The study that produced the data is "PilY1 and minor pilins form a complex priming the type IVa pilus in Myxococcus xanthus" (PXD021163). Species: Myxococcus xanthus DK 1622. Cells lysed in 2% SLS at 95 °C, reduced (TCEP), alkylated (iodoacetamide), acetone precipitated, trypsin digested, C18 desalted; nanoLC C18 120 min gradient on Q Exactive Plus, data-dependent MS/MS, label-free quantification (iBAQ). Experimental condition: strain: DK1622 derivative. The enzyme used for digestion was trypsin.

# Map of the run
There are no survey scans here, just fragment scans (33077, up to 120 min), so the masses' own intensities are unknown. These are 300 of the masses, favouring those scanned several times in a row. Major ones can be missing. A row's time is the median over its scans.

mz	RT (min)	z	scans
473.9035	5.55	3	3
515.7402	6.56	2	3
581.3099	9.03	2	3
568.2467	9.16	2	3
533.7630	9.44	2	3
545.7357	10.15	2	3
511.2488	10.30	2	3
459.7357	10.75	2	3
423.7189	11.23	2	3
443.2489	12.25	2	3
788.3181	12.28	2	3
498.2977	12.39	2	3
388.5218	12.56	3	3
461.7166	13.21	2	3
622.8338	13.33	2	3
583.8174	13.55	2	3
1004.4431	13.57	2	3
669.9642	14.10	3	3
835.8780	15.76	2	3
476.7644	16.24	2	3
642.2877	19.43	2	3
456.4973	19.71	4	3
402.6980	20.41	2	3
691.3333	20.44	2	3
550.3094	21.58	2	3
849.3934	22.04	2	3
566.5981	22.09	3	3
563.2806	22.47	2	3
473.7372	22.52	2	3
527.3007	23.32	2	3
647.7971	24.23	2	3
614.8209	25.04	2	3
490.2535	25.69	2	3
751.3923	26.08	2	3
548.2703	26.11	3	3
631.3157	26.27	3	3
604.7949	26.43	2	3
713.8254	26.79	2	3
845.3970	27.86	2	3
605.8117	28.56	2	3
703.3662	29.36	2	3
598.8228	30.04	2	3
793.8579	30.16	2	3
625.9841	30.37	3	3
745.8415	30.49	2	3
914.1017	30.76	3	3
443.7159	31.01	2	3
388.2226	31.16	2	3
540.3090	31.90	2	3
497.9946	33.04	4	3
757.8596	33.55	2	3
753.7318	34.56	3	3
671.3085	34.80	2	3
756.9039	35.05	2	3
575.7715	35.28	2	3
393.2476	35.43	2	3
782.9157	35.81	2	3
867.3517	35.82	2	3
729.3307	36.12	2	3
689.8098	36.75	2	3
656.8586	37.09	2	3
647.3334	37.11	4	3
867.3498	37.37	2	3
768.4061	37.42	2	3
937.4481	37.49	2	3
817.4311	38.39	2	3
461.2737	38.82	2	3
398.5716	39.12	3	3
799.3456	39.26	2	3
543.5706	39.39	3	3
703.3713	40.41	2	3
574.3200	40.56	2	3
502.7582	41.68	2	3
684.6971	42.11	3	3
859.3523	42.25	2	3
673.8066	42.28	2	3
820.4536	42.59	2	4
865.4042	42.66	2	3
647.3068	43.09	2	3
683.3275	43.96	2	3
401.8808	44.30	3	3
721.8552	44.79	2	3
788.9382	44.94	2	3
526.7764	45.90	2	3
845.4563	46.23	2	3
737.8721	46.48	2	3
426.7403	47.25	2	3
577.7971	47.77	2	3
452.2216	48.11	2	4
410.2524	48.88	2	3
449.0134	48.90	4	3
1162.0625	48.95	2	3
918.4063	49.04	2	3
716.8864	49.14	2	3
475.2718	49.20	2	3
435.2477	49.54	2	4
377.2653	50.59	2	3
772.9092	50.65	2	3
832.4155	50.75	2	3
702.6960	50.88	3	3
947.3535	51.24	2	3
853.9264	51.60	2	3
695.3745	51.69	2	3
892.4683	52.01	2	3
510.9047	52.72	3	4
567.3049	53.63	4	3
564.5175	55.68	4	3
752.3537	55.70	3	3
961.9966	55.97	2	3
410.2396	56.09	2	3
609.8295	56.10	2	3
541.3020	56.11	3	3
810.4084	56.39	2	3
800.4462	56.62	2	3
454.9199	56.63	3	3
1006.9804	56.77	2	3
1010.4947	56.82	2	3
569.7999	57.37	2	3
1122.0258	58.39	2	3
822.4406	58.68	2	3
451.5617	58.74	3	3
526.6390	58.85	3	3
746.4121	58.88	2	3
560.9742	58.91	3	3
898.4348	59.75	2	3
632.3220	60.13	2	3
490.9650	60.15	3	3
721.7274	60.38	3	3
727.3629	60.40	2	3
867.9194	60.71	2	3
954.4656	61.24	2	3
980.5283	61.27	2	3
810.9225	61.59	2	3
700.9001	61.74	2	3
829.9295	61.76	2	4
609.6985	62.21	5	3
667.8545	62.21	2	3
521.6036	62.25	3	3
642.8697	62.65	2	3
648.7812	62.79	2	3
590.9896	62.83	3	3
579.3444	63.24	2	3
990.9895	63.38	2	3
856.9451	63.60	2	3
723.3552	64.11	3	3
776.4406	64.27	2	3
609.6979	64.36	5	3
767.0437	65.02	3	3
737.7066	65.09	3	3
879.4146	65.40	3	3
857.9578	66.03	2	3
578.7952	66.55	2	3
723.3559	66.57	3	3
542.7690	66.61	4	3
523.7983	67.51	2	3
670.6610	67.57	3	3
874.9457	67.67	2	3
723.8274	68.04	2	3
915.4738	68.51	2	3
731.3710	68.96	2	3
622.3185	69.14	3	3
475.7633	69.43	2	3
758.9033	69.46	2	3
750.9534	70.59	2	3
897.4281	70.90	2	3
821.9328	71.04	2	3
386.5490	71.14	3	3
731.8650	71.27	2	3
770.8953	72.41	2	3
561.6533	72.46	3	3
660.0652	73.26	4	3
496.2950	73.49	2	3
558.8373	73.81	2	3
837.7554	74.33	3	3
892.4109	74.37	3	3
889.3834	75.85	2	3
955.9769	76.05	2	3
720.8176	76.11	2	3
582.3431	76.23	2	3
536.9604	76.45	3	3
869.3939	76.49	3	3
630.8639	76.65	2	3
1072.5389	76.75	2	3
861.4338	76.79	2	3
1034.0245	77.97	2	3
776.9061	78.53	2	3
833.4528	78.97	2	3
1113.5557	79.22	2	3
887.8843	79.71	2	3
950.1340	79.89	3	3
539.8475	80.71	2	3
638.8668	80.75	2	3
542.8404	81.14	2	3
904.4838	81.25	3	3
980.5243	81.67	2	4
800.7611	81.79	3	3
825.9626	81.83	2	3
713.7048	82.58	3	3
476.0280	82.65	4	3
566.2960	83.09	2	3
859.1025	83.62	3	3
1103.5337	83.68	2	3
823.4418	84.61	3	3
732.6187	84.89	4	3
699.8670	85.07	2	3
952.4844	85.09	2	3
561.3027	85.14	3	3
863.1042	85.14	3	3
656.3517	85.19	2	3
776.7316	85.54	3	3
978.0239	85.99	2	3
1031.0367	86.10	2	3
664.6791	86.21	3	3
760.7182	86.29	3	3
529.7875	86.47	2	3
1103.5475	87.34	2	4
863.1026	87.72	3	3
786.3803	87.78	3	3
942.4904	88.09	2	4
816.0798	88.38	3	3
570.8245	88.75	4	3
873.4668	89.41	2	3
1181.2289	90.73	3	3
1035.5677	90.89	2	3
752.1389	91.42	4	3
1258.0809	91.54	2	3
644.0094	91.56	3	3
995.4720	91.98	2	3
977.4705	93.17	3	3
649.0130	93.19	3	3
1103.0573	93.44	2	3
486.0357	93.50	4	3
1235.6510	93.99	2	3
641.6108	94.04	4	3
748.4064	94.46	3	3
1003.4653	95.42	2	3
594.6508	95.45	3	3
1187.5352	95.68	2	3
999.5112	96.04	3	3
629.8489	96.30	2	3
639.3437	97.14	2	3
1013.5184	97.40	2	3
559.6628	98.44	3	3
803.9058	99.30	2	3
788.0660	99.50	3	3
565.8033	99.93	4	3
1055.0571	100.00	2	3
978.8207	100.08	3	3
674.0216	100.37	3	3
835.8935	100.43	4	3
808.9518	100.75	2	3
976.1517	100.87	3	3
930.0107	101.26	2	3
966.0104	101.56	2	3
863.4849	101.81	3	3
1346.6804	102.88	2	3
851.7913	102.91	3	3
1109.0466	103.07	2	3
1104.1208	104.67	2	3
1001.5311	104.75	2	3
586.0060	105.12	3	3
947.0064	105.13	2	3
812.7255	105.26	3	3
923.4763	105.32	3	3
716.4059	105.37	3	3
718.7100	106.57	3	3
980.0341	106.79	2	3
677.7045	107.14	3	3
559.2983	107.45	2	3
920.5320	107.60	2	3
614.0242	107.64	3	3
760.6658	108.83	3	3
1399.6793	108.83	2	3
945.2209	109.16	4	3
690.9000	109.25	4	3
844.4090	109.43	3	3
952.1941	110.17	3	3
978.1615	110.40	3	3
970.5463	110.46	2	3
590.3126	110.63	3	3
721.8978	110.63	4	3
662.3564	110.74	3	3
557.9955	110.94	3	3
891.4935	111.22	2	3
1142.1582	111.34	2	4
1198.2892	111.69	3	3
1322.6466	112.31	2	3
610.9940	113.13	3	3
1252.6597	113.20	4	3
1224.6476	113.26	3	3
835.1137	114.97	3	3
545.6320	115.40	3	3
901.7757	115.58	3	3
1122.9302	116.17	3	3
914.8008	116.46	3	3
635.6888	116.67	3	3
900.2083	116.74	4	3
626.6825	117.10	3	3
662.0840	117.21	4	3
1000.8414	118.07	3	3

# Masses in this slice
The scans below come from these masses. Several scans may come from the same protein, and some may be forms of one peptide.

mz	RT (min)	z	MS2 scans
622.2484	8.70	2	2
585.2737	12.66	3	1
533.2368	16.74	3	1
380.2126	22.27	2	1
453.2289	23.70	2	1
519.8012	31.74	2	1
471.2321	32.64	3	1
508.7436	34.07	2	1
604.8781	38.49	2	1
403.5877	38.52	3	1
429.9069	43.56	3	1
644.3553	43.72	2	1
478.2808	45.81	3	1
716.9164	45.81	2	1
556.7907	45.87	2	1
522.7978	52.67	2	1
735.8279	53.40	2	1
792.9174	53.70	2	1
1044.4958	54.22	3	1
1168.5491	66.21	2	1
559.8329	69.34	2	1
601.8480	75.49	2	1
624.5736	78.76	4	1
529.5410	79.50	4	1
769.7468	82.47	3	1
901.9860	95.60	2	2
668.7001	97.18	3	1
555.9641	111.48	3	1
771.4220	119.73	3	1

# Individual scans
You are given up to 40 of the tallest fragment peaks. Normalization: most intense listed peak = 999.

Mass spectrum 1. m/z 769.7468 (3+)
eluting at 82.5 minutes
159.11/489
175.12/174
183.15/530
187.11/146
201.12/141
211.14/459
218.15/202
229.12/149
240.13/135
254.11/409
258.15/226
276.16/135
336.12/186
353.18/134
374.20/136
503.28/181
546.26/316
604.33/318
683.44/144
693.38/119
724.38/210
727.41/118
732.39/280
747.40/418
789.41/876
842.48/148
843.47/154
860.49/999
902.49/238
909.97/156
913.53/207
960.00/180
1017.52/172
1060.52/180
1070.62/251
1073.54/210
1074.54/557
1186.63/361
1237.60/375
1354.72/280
Peak identities: y2 +AK at 218.15 | y3^2 +V at 159.11 | y5 +GE at 503.28 | y6 +T at 604.33 | y7 +Q at 732.39 | y8 +G at 789.41 | y9 +L at 902.49 | y10 +D at 1017.52 | y11 +G at 1074.54 | y12 +Y at 1237.60 | y14^2 +PL at 724.38 | b6 at 747.40 | b6^2 at 374.20 | b7 +I at 860.49 | b9 +PL at 1070.62 | y2-NH3 at 201.12 | b2-NH3 at 240.13 | b7-H2O at 842.48 | b7-NH3 at 843.47 | int(IP-CO) at 183.15 | int(IP) at 211.14 | int(DL) at 229.12 | int(YGD) at 336.12 | int(PLYGD) at 546.26
Suggested sequence: KQFETLIPLYGDLGQTGEVAK
Confidence in the match: 0.99
Protein: Tetratricopeptide repeat protein (MXAN_4959, Q1D2K8)

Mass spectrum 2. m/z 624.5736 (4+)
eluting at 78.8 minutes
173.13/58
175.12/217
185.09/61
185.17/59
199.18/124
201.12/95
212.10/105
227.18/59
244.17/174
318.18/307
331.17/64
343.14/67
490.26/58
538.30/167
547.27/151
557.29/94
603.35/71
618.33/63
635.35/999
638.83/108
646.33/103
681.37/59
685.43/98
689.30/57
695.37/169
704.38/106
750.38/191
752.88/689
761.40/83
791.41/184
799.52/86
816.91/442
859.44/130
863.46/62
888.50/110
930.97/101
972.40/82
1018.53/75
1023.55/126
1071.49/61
Peak identities: y1 +R at 175.12 | y4 +SYL at 538.30 | y5 +P at 635.35 | y5^2 at 318.18 | y6 +D at 750.38 | y7 +L at 863.46 | b5 at 547.27 | b6 +V at 646.33 | b10^2 at 557.29 | b11^2 +Y at 638.83 | b12^2 +L at 695.37 | b13^2 +D at 752.88 | b14^2 +Q at 816.91 | b16^2 +LD at 930.97 | int(PS) at 185.09
Suggested sequence: TRGTMVPVRDYLDQLDPSYLR
Confidence in the match: 0.99
Protein: Methionine--tRNA ligase (metG, Q1D8K2)

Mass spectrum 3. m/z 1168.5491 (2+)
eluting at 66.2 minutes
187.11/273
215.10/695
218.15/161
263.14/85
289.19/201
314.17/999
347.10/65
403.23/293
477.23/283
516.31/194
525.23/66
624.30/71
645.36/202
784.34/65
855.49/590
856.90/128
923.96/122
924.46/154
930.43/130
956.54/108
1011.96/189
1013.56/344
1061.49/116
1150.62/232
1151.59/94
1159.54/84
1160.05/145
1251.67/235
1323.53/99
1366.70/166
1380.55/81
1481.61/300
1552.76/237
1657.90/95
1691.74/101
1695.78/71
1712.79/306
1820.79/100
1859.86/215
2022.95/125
Peak identities: y2 +AK at 218.15 | y3 +A at 289.19 | y4 +N at 403.23 | y5 +L at 516.31 | y6 +E at 645.36 | y8 +PI at 855.49 | y9 +T at 956.54 | y10 +G at 1013.56 | y11 +H at 1150.62 | y12 +T at 1251.67 | y13 +D at 1366.70 | y15 +AD at 1552.76 | y16 +C[Carbamidomethyl] at 1712.79 | y16^2 at 856.90 | y17 +F at 1859.86 | y17^2 at 930.43 | y18^2 +Y at 1011.96 | y19^2 +V at 1061.49 | b2 +DV at 215.10 | b3 +V at 314.17 | b4 +Y at 477.23 | b5 +F at 624.30 | b6 +C[Carbamidomethyl] at 784.34 | b11 at 1323.53 | b12 +G at 1380.55 | b13 +T at 1481.61 | b15 +PI at 1691.74 | b16 +E at 1820.79 | y16-NH3 at 1695.78 | a2 at 187.11 | prec-H2O^2 at 1159.54 | int(VY) at 263.14 | int(C[Carbamidomethyl]AD) at 347.10 | prec-H2O^2 M+1 at 1160.05
Suggested sequence: DVVYFC[Carbamidomethyl]ADDTHGTPIELNAAK
Confidence in the match: 0.99
Protein: Methionine--tRNA ligase (metG, Q1D8K2)

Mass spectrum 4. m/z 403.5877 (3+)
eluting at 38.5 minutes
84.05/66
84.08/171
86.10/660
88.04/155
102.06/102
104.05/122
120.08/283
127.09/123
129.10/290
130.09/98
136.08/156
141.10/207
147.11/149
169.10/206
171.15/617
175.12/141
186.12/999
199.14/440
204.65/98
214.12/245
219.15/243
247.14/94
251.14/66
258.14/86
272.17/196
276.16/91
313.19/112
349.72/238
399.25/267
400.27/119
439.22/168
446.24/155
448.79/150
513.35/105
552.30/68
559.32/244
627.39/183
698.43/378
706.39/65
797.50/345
Peak identities: y1 +R at 175.12 | y2 +P at 272.17 | y3 +K at 400.27 | y4 +L at 513.35 | y5 +N at 627.39 | y6 +A at 698.43 | y6^2 at 349.72 | y7 +V at 797.50 | y7^2 at 399.25 | y8^2 +V at 448.79 | b2 +NV at 214.12 | b3 +V at 313.19 | a2 at 186.12 | int(VV-CO) at 171.15 | int(VV) at 199.14 | K-NH3 immonium at 84.08 | L/I immonium at 86.10
Suggested sequence: NVVVVANLKPR
Confidence in the match: 0.99
Protein: Methionine--tRNA ligase (metG, Q1D8K2)

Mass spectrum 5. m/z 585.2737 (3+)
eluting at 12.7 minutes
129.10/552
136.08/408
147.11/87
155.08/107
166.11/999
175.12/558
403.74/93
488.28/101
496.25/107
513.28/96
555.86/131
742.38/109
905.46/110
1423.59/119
Peak identities: y1 +R at 175.12 | y2^2 +R at 166.11 | b4 at 513.28 | b6 +QT at 742.38 | b7 +Y at 905.46 | b11 at 1423.59 | b4-NH3 at 496.25 | Y immonium at 136.08
Suggested sequence: RNIEQTYC[Carbamidomethyl]ENDRR
Confidence in the match: 0.90
Protein: Methionine--tRNA ligase (metG, Q1D8K2)

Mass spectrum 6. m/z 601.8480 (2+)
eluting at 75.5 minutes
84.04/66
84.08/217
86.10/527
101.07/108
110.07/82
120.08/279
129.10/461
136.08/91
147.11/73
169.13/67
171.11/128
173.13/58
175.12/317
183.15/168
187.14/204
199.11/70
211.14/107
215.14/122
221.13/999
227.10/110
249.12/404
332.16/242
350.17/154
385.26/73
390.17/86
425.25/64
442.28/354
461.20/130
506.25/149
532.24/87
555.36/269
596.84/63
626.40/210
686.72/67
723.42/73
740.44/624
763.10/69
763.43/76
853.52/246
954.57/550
Peak identities: y1 +R at 175.12 | y3 +PL at 385.26 | y4 +G at 442.28 | y5 +L at 555.36 | y6 +A at 626.40 | y7 +N at 740.44 | y8 +I at 853.52 | y9 +T at 954.57 | b2 +TF at 249.12 | b3 +T at 350.17 | y4-NH3 at 425.25 | y7-NH3 at 723.42 | b3-H2O at 332.16 | a2 at 221.13 | int(LG) at 171.11 | int(PL-CO) at 183.15 | int(TI-CO) at 187.14 | int(PL) at 211.14 | int(TI) at 215.14 | L/I immonium at 86.10 | F immonium at 120.08
Suggested sequence: TFTINALGPLR
Confidence in the match: 0.99
Protein: CsgA protein (csgA, Q1DCS2)

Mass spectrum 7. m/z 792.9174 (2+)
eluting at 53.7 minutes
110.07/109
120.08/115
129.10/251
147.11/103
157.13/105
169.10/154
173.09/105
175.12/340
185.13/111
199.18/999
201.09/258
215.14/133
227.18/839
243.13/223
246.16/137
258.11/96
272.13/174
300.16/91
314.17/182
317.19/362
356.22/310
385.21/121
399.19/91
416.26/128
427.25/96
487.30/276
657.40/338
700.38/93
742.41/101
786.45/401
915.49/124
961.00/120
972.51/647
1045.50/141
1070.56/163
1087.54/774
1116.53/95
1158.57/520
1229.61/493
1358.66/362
Peak identities: y1 +R at 175.12 | y2 +A at 246.16 | y3 +A at 317.19 | y4 +V at 416.26 | y5 +A at 487.30 | y7 +GL at 657.40 | y8 +E at 786.45 | y9 +E at 915.49 | y10 +G at 972.51 | y11 +D at 1087.54 | y12 +A at 1158.57 | y13 +A at 1229.61 | y14 +E at 1358.66 | b2 +LL at 227.18 | b3 +E at 356.22 | b4 +A at 427.25 | a2 at 199.18 | int(LA-CO) at 157.13 | int(EA-CO) at 173.09 | int(LA) at 185.13 | int(EA) at 201.09 | int(LE-CO) at 215.14 | int(LE) at 243.13 | int(AAD) at 258.11 | int(EAA) at 272.13 | int(EGL) at 300.16 | int(LEA) at 314.17 | int(LEAA) at 385.21
Suggested sequence: LLEAADGEEGLAVAAR
Confidence in the match: 0.99
Protein: Response regulator (MXAN_6012, Q1CZM6)

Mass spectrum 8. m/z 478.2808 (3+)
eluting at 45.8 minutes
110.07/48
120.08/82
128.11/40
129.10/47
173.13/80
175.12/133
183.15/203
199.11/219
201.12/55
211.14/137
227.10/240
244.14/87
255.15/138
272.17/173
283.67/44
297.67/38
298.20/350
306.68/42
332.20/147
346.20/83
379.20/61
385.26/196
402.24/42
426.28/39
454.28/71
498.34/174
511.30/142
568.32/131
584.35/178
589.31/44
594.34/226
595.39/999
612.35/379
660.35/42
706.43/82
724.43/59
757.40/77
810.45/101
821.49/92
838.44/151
Peak identities: y1 +R at 175.12 | y2 +P at 272.17 | y3 +L at 385.26 | y4 +L at 498.34 | y5 +P at 595.39 | y5^2 at 298.20 | y6 +E at 724.43 | y7 +P at 821.49 | b2 +SR at 244.14 | b4 +PI at 454.28 | b5 +G at 511.30 | b6 +T at 612.35 | b6^2 at 306.68 | b8 +PE at 838.44 | y2-NH3 at 255.15 | y6-H2O at 706.43 | y7-H2O^2 at 402.24 | b6-H2O at 594.34 | b6-H2O^2 at 297.67 | b7-H2O^2 at 346.20 | a4 at 426.28 | a6 at 584.35 | a8 at 810.45 | int(PI-CO) at 183.15 | int(TP) at 199.11 | int(PI) at 211.14
Suggested sequence: SRPIGTPEPLLPR
Confidence in the match: 0.99
Protein: Methionine--tRNA ligase (metG, Q1D8K2)

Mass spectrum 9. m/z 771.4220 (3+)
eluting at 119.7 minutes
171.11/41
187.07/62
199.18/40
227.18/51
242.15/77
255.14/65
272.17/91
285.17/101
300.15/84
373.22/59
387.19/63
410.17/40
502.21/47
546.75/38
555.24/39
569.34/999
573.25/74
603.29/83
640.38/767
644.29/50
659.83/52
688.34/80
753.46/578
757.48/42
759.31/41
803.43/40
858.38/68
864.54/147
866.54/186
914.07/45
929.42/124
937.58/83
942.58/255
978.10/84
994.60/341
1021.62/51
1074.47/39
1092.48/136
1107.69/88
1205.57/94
Peak identities: y2 +PR at 272.17 | y3 +T at 373.22 | y5 +PV at 569.34 | y5^2 at 285.17 | y6 +A at 640.38 | y7 +L at 753.46 | y8 +L at 866.54 | y9 +A at 937.58 | y10 +G at 994.60 | y11 +L at 1107.69 | b2 +AD at 187.07 | b3 +L at 300.15 | b4 +S at 387.19 | b5 +D at 502.21 | b6 +A at 573.25 | b7 +A at 644.29 | b8 +D at 759.31 | b9 +V at 858.38 | b10 +A at 929.42 | b11 +Y at 1092.48 | b12 +L at 1205.57 | y2-NH3 at 255.14 | b6-H2O at 555.24 | b11-H2O at 1074.47 | int(VA) at 171.11 | int(LL-CO) at 199.18 | int(LL) at 227.18 | int(LGA) at 242.15
Suggested sequence: ADLSDAADVAYLLGALLAPVTPR
Confidence in the match: 0.99
Protein: Methionine--tRNA ligase (metG, Q1D8K2)

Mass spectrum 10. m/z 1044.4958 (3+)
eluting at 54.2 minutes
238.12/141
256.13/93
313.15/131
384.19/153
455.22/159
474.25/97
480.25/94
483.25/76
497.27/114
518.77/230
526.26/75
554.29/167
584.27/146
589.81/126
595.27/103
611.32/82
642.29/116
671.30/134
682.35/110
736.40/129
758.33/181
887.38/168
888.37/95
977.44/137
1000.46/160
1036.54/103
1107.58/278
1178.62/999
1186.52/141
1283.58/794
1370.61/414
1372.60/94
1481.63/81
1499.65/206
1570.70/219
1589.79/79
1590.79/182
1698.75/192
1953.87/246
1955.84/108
Peak identities: y4 at 480.25 | y5 +D at 595.27 | y6 +Y at 758.33 | y7 +E at 887.38 | y8 +I at 1000.46 | y10 +GE at 1186.52 | y11 +P at 1283.58 | y11^2 at 642.29 | y12 +S at 1370.61 | y13 +E at 1499.65 | y14 +A at 1570.70 | y16 +GA at 1698.75 | y19 +PSA at 1953.87 | y19^2 at 977.44 | b5 at 497.27 | b8 +PAA at 736.40 | b10^2 +TQ at 483.25 | b11 +A at 1036.54 | b11^2 at 518.77 | b12 +A at 1107.58 | b12^2 at 554.29 | b13 +A at 1178.62 | b13^2 at 589.81 | y13-H2O at 1481.63 | b10-H2O^2 at 474.25 | int(APS-H2O) at 238.12 | int(APS) at 256.13 | int(PSAG) at 313.15 | int(PSAGA) at 384.19 | int(PSAGAA) at 455.22
Suggested sequence: KPAEAPAATQAAAPSAGAAESPGEIEYDDFAK
Confidence in the match: 0.99
Protein: Methionine--tRNA ligase (metG, Q1D8K2)

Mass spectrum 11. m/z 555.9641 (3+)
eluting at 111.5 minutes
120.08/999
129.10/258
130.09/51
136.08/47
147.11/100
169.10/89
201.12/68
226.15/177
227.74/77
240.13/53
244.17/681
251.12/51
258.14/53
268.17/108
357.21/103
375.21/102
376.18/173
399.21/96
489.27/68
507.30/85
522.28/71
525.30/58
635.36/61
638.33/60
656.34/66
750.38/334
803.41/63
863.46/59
Peak identities: y1 +K at 147.11 | y2 +P at 244.17 | y3 +M at 375.21 | y4 +F at 522.28 | y5 +L at 635.36 | y6 +D at 750.38 | y7 +L at 863.46 | b2 +EK at 258.14 | b5 +PAV at 525.30 | b6 +M at 656.34 | b7 +F at 803.41 | y1-H2O at 129.10 | y1-NH3 at 130.09 | y2-H2O at 226.15 | b2-H2O at 240.13 | b3-H2O^2 at 169.10 | b5-H2O at 507.30 | b6-H2O at 638.33 | int(PAV) at 268.17 | int(FLD) at 376.18 | int(PAVM) at 399.21 | int(FLDL) at 489.27 | F immonium at 120.08
Suggested sequence: EKPAVMFLDLFMPK
Confidence in the match: 0.99
Protein: Response regulator (MXAN_6012, Q1CZM6)

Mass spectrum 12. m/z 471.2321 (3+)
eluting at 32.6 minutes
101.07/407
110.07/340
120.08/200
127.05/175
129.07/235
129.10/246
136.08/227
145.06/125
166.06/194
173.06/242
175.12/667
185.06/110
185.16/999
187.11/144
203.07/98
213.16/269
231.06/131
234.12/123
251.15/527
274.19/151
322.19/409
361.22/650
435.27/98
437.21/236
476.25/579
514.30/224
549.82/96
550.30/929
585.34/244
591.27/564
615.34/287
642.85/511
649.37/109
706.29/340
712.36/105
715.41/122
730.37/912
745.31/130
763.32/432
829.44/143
Peak identities: y1 +R at 175.12 | y2 +V at 274.19 | y3 +S at 361.22 | y4 +D at 476.25 | y5 +D at 591.27 | y6 +D at 706.29 | y7 +G at 763.32 | b2 +IH at 251.15 | b3 +A at 322.19 | b4 +L at 435.27 | b5 +D at 550.30 | b6 +V at 649.37 | y7-H2O at 745.31 | int(GD-CO) at 145.06 | int(GD) at 173.06 | int(DS-H2O) at 185.06 | int(SV) at 187.11 | int(DS) at 203.07 | int(DD) at 231.06 | int(HALD) at 437.21 | H immonium at 110.07
Suggested sequence: IHALDVGDDDSVR
Confidence in the match: 0.99
Protein: CsgA protein (csgA, Q1DCS2)

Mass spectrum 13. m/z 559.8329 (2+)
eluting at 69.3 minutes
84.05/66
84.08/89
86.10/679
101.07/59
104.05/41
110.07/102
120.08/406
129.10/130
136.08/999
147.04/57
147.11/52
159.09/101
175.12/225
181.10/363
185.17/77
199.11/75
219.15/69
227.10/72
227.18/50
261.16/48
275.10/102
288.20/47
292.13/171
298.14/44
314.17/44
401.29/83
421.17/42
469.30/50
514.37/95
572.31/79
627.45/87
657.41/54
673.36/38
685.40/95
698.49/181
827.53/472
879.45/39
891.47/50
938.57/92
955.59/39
Peak identities: y1 +R at 175.12 | y2 +L at 288.20 | y3 +L at 401.29 | y4 +I at 514.37 | y5 +L at 627.45 | y6 +A at 698.49 | y7 +E at 827.53 | y8 +Q at 955.59 | b2 +YQ at 292.13 | b3 +E at 421.17 | y8-NH3 at 938.57 | y8-H2O^2 at 469.30 | b2-NH3 at 275.10 | int(LI) at 227.18 | int(EAL) at 314.17 | E-H2O immonium at 84.05 | L/I immonium at 86.10 | Q immonium at 101.07 | Y immonium at 136.08
Suggested sequence: YQEALILLR
Confidence in the match: 0.99
Protein: Tetratricopeptide repeat protein (MXAN_4959, Q1D2K8)

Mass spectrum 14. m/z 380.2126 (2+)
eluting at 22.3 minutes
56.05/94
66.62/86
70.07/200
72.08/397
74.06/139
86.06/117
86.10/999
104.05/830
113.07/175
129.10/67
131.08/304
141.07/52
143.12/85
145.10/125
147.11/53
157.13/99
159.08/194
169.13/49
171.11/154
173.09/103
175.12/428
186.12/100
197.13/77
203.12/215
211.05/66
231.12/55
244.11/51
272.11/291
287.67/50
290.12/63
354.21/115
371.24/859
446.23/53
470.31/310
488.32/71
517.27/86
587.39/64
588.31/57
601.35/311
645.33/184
Peak identities: y1 +R at 175.12 | y3 +PV at 371.24 | y4 +V at 470.31 | y5 +M at 601.35 | b2 +GT at 159.08 | b3 +M at 290.12 | y3-NH3 at 354.21 | b2-H2O at 141.07 | b3-H2O at 272.11 | a2 at 131.08 | int(VP-CO) at 169.13 | int(VP) at 197.13 | int(MV-CO) at 203.12 | int(MV) at 231.12 | P immonium at 70.07 | V immonium at 72.08 | T immonium at 74.06 | M immonium at 104.05
Suggested sequence: GTMVPVR
Confidence in the match: 0.99
Protein: Methionine--tRNA ligase (metG, Q1D8K2)

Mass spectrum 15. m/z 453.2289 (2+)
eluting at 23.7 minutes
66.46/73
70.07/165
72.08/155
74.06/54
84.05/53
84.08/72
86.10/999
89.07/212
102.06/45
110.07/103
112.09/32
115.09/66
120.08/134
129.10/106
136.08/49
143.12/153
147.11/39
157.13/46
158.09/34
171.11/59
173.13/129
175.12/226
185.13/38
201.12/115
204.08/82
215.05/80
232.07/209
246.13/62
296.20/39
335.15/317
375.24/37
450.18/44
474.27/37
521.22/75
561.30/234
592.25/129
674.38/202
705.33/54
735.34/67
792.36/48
Peak identities: y1 +R at 175.12 | y3 +SL at 375.24 | y5 +GE at 561.30 | y6 +I at 674.38 | b2 +AC[Carbamidomethyl] at 232.07 | y1-NH3 at 158.09 | a2 at 204.08 | int(IG-CO) at 143.12 | int(IG) at 171.11 | int(SL-CO) at 173.13 | int(SL) at 201.12 | E-H2O immonium at 84.05 | L/I immonium at 86.10 | E immonium at 102.06 | R-NH3 immonium at 112.09
Suggested sequence: AC[Carbamidomethyl]IGESLR
Confidence in the match: 0.99
Protein: Tetratricopeptide repeat protein (MXAN_4959, Q1D2K8)

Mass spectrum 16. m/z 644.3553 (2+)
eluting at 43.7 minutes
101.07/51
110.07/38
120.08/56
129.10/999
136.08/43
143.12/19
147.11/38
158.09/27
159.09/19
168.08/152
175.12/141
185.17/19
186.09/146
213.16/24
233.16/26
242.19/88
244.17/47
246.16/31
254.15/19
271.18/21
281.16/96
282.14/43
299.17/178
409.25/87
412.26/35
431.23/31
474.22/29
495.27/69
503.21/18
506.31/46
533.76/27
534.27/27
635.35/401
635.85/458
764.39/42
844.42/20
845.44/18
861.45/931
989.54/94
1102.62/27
Peak identities: y1 +R at 175.12 | y2 +A at 246.16 | y4 +FI at 506.31 | y5 +E at 635.35 | y6 +E at 764.39 | y7 +P at 861.45 | y7^2 at 431.23 | y8 +K at 989.54 | y8^2 at 495.27 | y9 +L at 1102.62 | b2 +QG at 186.09 | b3 +L at 299.17 | y7-NH3 at 844.42 | b2-H2O at 168.08 | b3-H2O at 281.16 | b3-NH3 at 282.14 | b4-H2O at 409.25 | b5-NH3^2 at 254.15 | a1 at 101.07 | a2 at 158.09 | a3 at 271.18 | prec-NH3^2 at 635.85 | int(LK) at 242.19 | int(PEEF) at 503.21 | F immonium at 120.08
Suggested sequence: QGLKPEEFIAR
Confidence in the match: 0.99
Protein: Methionine--tRNA ligase (metG, Q1D8K2)

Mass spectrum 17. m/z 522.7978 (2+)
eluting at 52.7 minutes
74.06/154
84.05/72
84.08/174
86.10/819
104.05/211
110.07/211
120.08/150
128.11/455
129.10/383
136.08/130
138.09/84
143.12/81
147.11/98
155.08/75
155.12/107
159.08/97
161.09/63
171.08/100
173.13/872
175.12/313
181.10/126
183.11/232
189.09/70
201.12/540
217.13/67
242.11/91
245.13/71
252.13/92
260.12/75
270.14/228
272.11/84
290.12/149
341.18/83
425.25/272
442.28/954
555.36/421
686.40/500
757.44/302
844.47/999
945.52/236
Peak identities: y1 +R at 175.12 | y4 +PGL at 442.28 | y5 +L at 555.36 | y6 +M at 686.40 | y7 +A at 757.44 | y8 +S at 844.47 | y9 +T at 945.52 | b2 +VT at 201.12 | y4-NH3 at 425.25 | b2-H2O at 183.11 | b3-H2O at 270.14 | b4-H2O at 341.18 | a2 at 173.13 | int(PG) at 155.08 | int(SA) at 159.08 | int(TS-CO) at 161.09 | int(TS-H2O) at 171.08 | int(TS) at 189.09 | int(TSA-H2O) at 242.11 | int(ML) at 245.13 | int(TSA) at 260.12 | int(SAM-H2O) at 272.11 | int(SAM) at 290.12 | T immonium at 74.06 | L/I immonium at 86.10 | M immonium at 104.05
Suggested sequence: VTSAMLPGLR
Confidence in the match: 0.99
Protein: CsgA protein (csgA, Q1DCS2)

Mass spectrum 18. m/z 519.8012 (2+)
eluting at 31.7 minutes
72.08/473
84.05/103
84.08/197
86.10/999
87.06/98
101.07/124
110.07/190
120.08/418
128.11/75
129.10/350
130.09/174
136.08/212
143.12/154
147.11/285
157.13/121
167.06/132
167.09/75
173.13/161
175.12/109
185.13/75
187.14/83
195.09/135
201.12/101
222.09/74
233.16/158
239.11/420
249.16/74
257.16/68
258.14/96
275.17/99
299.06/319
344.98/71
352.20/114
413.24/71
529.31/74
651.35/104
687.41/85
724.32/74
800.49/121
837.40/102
Peak identities: y1 +K at 147.11 | y2 +Q at 275.17 | y6 at 687.41 | y7 +I at 800.49 | b2 +TH at 239.11 | b3 +I at 352.20 | b6 +LDA at 651.35 | y1-H2O at 129.10 | y1-NH3 at 130.09 | y2-H2O at 257.16 | y2-NH3 at 258.14 | int(ILDA) at 413.24 | Q-NH3 immonium at 84.05 | K-NH3 immonium at 84.08 | L/I immonium at 86.10 | Q immonium at 101.07 | H immonium at 110.07
Suggested sequence: THILDAIQK
Confidence in the match: 0.99
Protein: Tetratricopeptide repeat protein (MXAN_4959, Q1D2K8)

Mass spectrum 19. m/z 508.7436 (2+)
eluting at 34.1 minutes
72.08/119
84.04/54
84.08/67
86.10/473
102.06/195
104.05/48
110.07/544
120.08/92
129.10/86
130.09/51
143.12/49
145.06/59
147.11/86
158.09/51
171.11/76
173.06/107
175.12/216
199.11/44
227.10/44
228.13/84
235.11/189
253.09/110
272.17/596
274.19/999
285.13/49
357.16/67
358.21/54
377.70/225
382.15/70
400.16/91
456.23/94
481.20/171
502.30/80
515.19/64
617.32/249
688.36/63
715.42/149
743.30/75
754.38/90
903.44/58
Peak identities: y1 +R at 175.12 | y2 +V at 274.19 | y4 +LD at 502.30 | y5 +D at 617.32 | y6 +H at 754.38 | y6^2 at 377.70 | b3 +DFH at 400.16 | b4 +D at 515.19 | b6 +LD at 743.30 | y1-NH3 at 158.09 | b3-H2O at 382.15 | a2 at 235.11 | int(HD) at 253.09 | int(FH) at 285.13 | int(HDLD) at 481.20 | V immonium at 72.08 | L/I immonium at 86.10 | H immonium at 110.07 | F immonium at 120.08
Suggested sequence: DFHDLDVR
Confidence in the match: 0.99
Protein: Methionine--tRNA ligase (metG, Q1D8K2)

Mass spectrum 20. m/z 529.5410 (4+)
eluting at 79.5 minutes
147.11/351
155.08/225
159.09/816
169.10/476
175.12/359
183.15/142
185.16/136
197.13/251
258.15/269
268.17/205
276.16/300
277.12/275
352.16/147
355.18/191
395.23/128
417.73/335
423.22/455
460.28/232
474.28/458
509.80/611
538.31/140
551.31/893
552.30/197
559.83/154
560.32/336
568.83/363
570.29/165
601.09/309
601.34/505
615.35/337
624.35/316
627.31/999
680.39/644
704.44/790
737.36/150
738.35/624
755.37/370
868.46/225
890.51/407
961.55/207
Peak identities: y1 +K at 147.11 | y2 +E at 276.16 | y3 +F at 423.22 | y4 +F at 570.29 | y5 +G at 627.31 | y6 +Q at 755.37 | y7 +L at 868.46 | b6 at 680.39 | b8^2 +PG at 417.73 | b9^2 +L at 474.28 | b10^2 +A at 509.80 | b11^2 +T at 560.32 | b12^2 +Q at 624.35 | y2-H2O at 258.15 | y6-H2O at 737.36 | y6-NH3 at 738.35 | b11-H2O^2 at 551.31 | b12-H2O^2 at 615.35 | int(PG) at 155.08 | int(PGL) at 268.17 | int(FE) at 277.12 | int(GFF) at 352.16
Suggested sequence: KPGFIHPGLATQLQGFFEK
Confidence in the match: 0.50
Could also be: KPGFLHPGLATQLQGFFEK - 0.50
Mass alone cannot separate the I and L versions.
Protein: Methionine--tRNA ligase (metG, Q1D8K2)

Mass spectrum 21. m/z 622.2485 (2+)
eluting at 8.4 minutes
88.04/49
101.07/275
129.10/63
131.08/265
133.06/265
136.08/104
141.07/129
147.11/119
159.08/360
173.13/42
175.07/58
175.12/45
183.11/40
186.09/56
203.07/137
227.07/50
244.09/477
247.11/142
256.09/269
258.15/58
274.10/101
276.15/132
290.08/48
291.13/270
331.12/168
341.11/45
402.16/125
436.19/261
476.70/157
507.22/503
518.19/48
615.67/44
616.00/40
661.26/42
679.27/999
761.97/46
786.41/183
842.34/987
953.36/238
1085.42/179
Peak identities: y1 +K at 147.11 | y2 +E at 276.15 | y3 +C[Carbamidomethyl] at 436.19 | y4 +A at 507.22 | y6 +GD at 679.27 | y7 +Y at 842.34 | y9 +DQ at 1085.42 | b2 +AS at 159.08 | b3 +D at 274.10 | b4 +Q at 402.16 | y1-H2O at 129.10 | y2-H2O at 258.15 | y6-H2O at 661.26 | y8-NH3 at 953.36 | y8-H2O^2 at 476.70 | b2-H2O at 141.07 | b3-H2O at 256.09 | a2 at 131.08 | int(SD-CO) at 175.07 | int(SD) at 203.07 | int(DQ) at 244.09 | int(C[Carbamidomethyl]E) at 290.08 | int(SDQ) at 331.12 | D immonium at 88.04 | Q immonium at 101.07 | Y immonium at 136.08
Suggested sequence: ASDQYGDAC[Carbamidomethyl]EK
Confidence in the match: 0.99
Protein: Methionine--tRNA ligase (metG, Q1D8K2)

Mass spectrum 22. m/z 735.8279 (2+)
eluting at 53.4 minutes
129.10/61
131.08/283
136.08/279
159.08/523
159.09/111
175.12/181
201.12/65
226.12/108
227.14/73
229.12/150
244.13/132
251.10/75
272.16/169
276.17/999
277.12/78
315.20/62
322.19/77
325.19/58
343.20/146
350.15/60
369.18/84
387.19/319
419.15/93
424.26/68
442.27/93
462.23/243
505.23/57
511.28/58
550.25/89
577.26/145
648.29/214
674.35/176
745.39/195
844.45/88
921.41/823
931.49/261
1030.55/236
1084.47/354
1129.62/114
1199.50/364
Peak identities: y1 +R at 175.12 | y2 +T at 276.17 | y4 +AD at 462.23 | y5 +D at 577.26 | y6 +A at 648.29 | y8 +WS at 921.41 | y9 +Y at 1084.47 | y10 +D at 1199.50 | b2 +SA at 159.08 | b3 +L at 272.16 | b4 +D at 387.19 | b5 +Y at 550.25 | b4-H2O at 369.18 | a2 at 131.08 | int(LD-CO) at 201.12 | int(LD) at 229.12 | int(YW) at 350.15 | Y immonium at 136.08 | W immonium at 159.09
Suggested sequence: SALDYWSADADTR
Confidence in the match: 0.99
Protein: Methionine--tRNA ligase (metG, Q1D8K2)
Probably co-isolated: GSVVVVSVAPSVDTR [z=2] - b3 at 244.13 | b4 at 343.20 | b5 at 442.27 | y6 at 674.35 | y7 at 745.39 | y8 at 844.45 | y9 at 931.49 | y10 at 1030.55 | y11 at 1129.62

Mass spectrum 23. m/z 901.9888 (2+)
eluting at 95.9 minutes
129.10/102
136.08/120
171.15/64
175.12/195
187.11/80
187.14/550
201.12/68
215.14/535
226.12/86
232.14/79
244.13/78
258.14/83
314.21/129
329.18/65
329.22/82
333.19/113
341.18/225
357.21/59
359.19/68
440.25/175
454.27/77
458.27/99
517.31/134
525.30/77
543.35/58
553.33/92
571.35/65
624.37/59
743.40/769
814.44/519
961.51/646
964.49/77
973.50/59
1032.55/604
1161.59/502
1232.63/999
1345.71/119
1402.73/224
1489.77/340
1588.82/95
Peak identities: y1 +R at 175.12 | y2 +G at 232.14 | y3 +T at 333.19 | y5 +AL at 517.31 | y7 +PE at 743.40 | y8 +A at 814.44 | y9 +F at 961.51 | y10 +A at 1032.55 | y11 +E at 1161.59 | y12 +A at 1232.63 | y13 +I at 1345.71 | y14 +G at 1402.73 | y15 +S at 1489.77 | y16 +V at 1588.82 | b2 +TI at 215.14 | b3 +V at 314.21 | b6 +SGI at 571.35 | b5-H2O at 440.25 | b6-H2O at 553.33 | b7-H2O at 624.37 | a2 at 187.14 | a6 at 543.35 | int(VS) at 187.11 | int(VSG-H2O) at 226.12 | int(VSG) at 244.13 | int(SGI) at 258.14 | int(SGIA) at 329.18 | int(IVSG) at 357.21
Suggested sequence: TIVSGIAEAFAPEALTGR
Confidence in the match: 0.99
Protein: Methionine--tRNA ligase (metG, Q1D8K2)

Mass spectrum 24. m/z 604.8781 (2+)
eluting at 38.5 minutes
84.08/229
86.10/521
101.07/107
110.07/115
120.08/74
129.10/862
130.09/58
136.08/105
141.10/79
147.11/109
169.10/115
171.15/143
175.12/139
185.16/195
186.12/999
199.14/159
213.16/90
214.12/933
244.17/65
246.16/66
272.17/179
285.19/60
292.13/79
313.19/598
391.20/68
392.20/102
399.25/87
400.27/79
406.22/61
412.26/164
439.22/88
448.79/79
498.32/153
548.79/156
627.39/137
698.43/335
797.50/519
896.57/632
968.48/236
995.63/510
Same neutral mass as scan 4, at another charge and at about the same time. Shared peaks include scan 4's y1, y2, y3, y5, y6, y7, y7^2 and y8^2.
Peak identities: y1 +R at 175.12 | y2 +P at 272.17 | y3 +K at 400.27 | y5 +NL at 627.39 | y6 +A at 698.43 | y7 +V at 797.50 | y7^2 at 399.25 | y8 +V at 896.57 | y8^2 at 448.79 | y9 +V at 995.63 | y9^2 at 498.32 | b2 +NV at 214.12 | b3 +V at 313.19 | b4 +V at 412.26 | a2 at 186.12 | a3 at 285.19 | int(VV-CO) at 171.15 | int(VV) at 199.14 | K-NH3 immonium at 84.08 | L/I immonium at 86.10
Suggested sequence: NVVVVANLKPR
Confidence in the match: 0.99
Protein: Methionine--tRNA ligase (metG, Q1D8K2)

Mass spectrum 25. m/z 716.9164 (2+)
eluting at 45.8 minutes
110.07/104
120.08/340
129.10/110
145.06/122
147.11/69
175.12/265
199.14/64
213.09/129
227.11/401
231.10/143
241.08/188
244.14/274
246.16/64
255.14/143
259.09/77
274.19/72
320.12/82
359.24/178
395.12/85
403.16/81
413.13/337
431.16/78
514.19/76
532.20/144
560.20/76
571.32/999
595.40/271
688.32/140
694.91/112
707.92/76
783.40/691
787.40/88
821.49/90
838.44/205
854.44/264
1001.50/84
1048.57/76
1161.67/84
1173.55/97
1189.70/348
Same neutral mass as scan 8, in a different charge state and at about the same time. Shared peaks include scan 8's b2, b8, y1, y5 and y7.
Peak identities: y1 +R at 175.12 | y5 at 595.40 | y7 +PE at 821.49 | y11 at 1189.70 | b2 +SR at 244.14 | b8 at 838.44 | b10 +PL at 1048.57 | b11 +L at 1161.67 | y2-NH3 at 255.14 | b2-NH3 at 227.11 | prec-H2O^2 at 707.92
Suggested sequence: SRPIGTPEPLLPR
Confidence in the match: 0.99
Protein: Methionine--tRNA ligase (metG, Q1D8K2)
Probably co-isolated: EEDGFAPDPDAIR [z=2] - b2 at 259.09 | y3 at 359.24 | y5 at 571.32 | y7 at 783.40 | y8 at 854.44 | y9 at 1001.50 | y11 at 1173.55

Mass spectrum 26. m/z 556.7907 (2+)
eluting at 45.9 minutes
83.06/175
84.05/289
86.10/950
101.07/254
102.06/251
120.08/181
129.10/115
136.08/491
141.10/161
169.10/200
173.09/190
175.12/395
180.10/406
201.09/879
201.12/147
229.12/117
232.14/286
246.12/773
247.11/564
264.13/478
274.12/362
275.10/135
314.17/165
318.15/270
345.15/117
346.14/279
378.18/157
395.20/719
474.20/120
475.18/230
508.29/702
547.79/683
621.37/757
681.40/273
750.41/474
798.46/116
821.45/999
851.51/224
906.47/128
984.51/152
Peak identities: y1 +R at 175.12 | y2 +G at 232.14 | y3 +Y at 395.20 | y4 +I at 508.29 | y5 +L at 621.37 | y6 +E at 750.41 | y7 +A at 821.45 | y8 +Y at 984.51 | y3-NH3 at 378.18 | b2-H2O at 274.12 | b2-NH3 at 275.10 | b3-H2O at 345.15 | b3-NH3 at 346.14 | b4-H2O at 474.20 | b4-NH3 at 475.18 | a1 at 101.07 | a2 at 264.13 | prec-H2O^2 at 547.79 | int(AE-CO) at 173.09 | int(AE) at 201.09 | int(AEL) at 314.17 | E-H2O immonium at 84.05 | L/I immonium at 86.10 | E immonium at 102.06 | Y immonium at 136.08
Suggested sequence: QYAELIYGR
Confidence in the match: 0.99
Protein: Methionine--tRNA ligase (metG, Q1D8K2)

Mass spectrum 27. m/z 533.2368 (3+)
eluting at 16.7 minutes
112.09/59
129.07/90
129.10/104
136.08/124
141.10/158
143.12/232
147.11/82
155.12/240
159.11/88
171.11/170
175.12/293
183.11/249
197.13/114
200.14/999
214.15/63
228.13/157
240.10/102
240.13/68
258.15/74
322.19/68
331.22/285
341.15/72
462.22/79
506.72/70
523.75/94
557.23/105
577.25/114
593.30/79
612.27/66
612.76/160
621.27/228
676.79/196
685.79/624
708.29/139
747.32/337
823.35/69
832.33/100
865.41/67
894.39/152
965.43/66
Peak identities: y1 +R at 175.12 | y2 +R at 331.22 | y7^2 at 506.72 | y9^2 +QT at 621.27 | y10^2 +E at 685.79 | b2 +NI at 228.13 | y6-NH3 at 832.33 | y9-H2O^2 at 612.27 | y9-NH3^2 at 612.76 | y10-H2O^2 at 676.79 | a2 at 200.14 | R-NH3 immonium at 112.09 | Y immonium at 136.08
Suggested sequence: NIEQTYC[Carbamidomethyl]ENDRR
Confidence in the match: 0.90
Protein: Methionine--tRNA ligase (metG, Q1D8K2)

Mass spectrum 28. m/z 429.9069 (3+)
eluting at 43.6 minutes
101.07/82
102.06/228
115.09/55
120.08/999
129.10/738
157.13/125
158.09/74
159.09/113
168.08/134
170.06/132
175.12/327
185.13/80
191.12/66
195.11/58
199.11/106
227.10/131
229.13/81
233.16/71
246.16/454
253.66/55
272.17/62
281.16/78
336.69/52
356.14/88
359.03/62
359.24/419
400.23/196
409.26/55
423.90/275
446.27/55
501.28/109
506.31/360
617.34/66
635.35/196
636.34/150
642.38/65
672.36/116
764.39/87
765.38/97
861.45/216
The same neutral mass as scan 16, in a different charge state and at about the same time. The peaks in common include scan 16's y1, y2, y4, y5, y6 and y7.
Peak identities: y1 +R at 175.12 | y2 +A at 246.16 | y3 +I at 359.24 | y4 +F at 506.31 | y4^2 at 253.66 | y5 +E at 635.35 | y6 +E at 764.39 | y7 +P at 861.45 | y2-NH3 at 229.13 | y5-H2O at 617.34 | b2-H2O at 168.08 | b3-H2O at 281.16 | b4-H2O at 409.26 | b6-NH3 at 636.34 | b7-NH3 at 765.38 | a1 at 101.07 | a2 at 158.09 | prec-H2O^3 at 423.90 | int(IA-CO) at 157.13 | int(IA) at 185.13 | int(PE-CO) at 199.11 | int(PE) at 227.10 | int(PEE) at 356.14 | E immonium at 102.06 | F immonium at 120.08
Suggested sequence: QGLKPEEFIAR
Confidence in the match: 0.99
Protein: Methionine--tRNA ligase (metG, Q1D8K2)

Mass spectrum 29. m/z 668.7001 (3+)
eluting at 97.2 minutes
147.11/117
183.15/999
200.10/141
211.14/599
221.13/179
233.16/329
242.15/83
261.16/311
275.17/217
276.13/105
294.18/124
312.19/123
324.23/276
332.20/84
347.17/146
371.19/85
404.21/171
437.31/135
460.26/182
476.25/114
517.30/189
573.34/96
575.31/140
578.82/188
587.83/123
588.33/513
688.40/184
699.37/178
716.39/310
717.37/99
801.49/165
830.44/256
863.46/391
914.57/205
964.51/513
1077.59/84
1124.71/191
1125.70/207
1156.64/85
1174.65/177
Peak identities: y1 +K at 147.11 | y3 +GA at 275.17 | y4 +E at 404.21 | y5 +L at 517.30 | y6 +A at 588.33 | y7 +Q at 716.39 | y8 +F at 863.46 | y9 +T at 964.51 | y10 +L at 1077.59 | y11 +P at 1174.65 | y11^2 at 587.83 | b2 +LF at 261.16 | b3 +A at 332.20 | b4 +Q at 460.26 | b5 +L at 573.34 | b8 +GAE at 830.44 | y7-NH3 at 699.37 | y11-H2O at 1156.64 | y11-H2O^2 at 578.82 | a2 at 233.16 | int(PL-CO) at 183.15 | int(AQ) at 200.10 | int(PL) at 211.14 | int(QL) at 242.15 | int(FQ) at 276.13 | int(PLT-H2O) at 294.18 | int(PLT) at 312.19 | int(FAQ) at 347.17 | int(LGAE) at 371.19
Suggested sequence: LFAQLGAEPLTFQALEGAK
Confidence in the match: 0.99
Protein: Methionine--tRNA ligase (metG, Q1D8K2)

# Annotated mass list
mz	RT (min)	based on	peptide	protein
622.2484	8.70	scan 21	ASDQYGDAC[Carbamidomethyl]EK	metG
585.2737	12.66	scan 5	RNIEQTYC[Carbamidomethyl]ENDRR	metG
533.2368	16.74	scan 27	NIEQTYC[Carbamidomethyl]ENDRR	metG
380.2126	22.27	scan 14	GTMVPVR	metG
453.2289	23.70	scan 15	AC[Carbamidomethyl]IGESLR	Tetratricopeptide repeat protein (Q1D2K8)
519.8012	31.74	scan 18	THILDAIQK	Tetratricopeptide repeat protein (Q1D2K8)
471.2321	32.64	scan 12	IHALDVGDDDSVR	csgA
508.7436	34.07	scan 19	DFHDLDVR	metG
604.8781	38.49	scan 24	NVVVVANLKPR	metG
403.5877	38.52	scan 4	NVVVVANLKPR	metG
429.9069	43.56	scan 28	QGLKPEEFIAR	metG
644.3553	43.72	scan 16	QGLKPEEFIAR	metG
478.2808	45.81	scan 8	SRPIGTPEPLLPR	metG
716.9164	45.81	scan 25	SRPIGTPEPLLPR	metG
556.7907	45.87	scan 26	QYAELIYGR	metG
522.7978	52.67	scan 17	VTSAMLPGLR	csgA
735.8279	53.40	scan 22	SALDYWSADADTR	metG
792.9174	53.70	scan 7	LLEAADGEEGLAVAAR	Response regulator (Q1CZM6)
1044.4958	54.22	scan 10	KPAEAPAATQAAAPSAGAAESPGEIEYDDFAK	metG
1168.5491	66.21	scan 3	DVVYFC[Carbamidomethyl]ADDTHGTPIELNAAK	metG
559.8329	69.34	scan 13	YQEALILLR	Tetratricopeptide repeat protein (Q1D2K8)
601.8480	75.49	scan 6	TFTINALGPLR	csgA
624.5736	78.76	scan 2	TRGTMVPVRDYLDQLDPSYLR	metG
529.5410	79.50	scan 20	KPGFIHPGLATQLQGFFEK (I or L uncertain)	metG
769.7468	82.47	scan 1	KQFETLIPLYGDLGQTGEVAK	Tetratricopeptide repeat protein (Q1D2K8)
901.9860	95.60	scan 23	TIVSGIAEAFAPEALTGR	metG
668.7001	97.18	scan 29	LFAQLGAEPLTFQALEGAK	metG
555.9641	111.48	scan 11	EKPAVMFLDLFMPK	Response regulator (Q1CZM6)
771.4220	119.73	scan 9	ADLSDAADVAYLLGALLAPVTPR	metG

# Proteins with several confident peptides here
- Scans 1, 13, 15 and 18: 4 peptides of Tetratricopeptide repeat protein (MXAN_4959, Q1D2K8). These scans cover residues 11-19, 121-128, 140-148 and 258-278 of its 291 residues.
- Scans 2, 3, 4, 5, 8, 9, 10, 14, 16, 19, 20, 21, 22, 23, 24, 25, 26, 27, 28 and 29: 17 peptides of Methionine--tRNA ligase (metG, Q1D8K2). These scans cover residues 42-73, 81-88, 102-110, 120-132, 148-158, 205-223, 275-287, 335-355, 475-497, 502-520, 527-539, 574-605 and 639-667 of its 703 residues.
- Scans 6, 12 and 17: 3 peptides of CsgA protein (csgA, Q1DCS2). These scans cover residues 53-65 and 103-123 of its 229 residues.
- Scans 7 and 11: 2 peptides of Response regulator (MXAN_6012, Q1CZM6). These scans cover residues 33-62 of its 124 residues.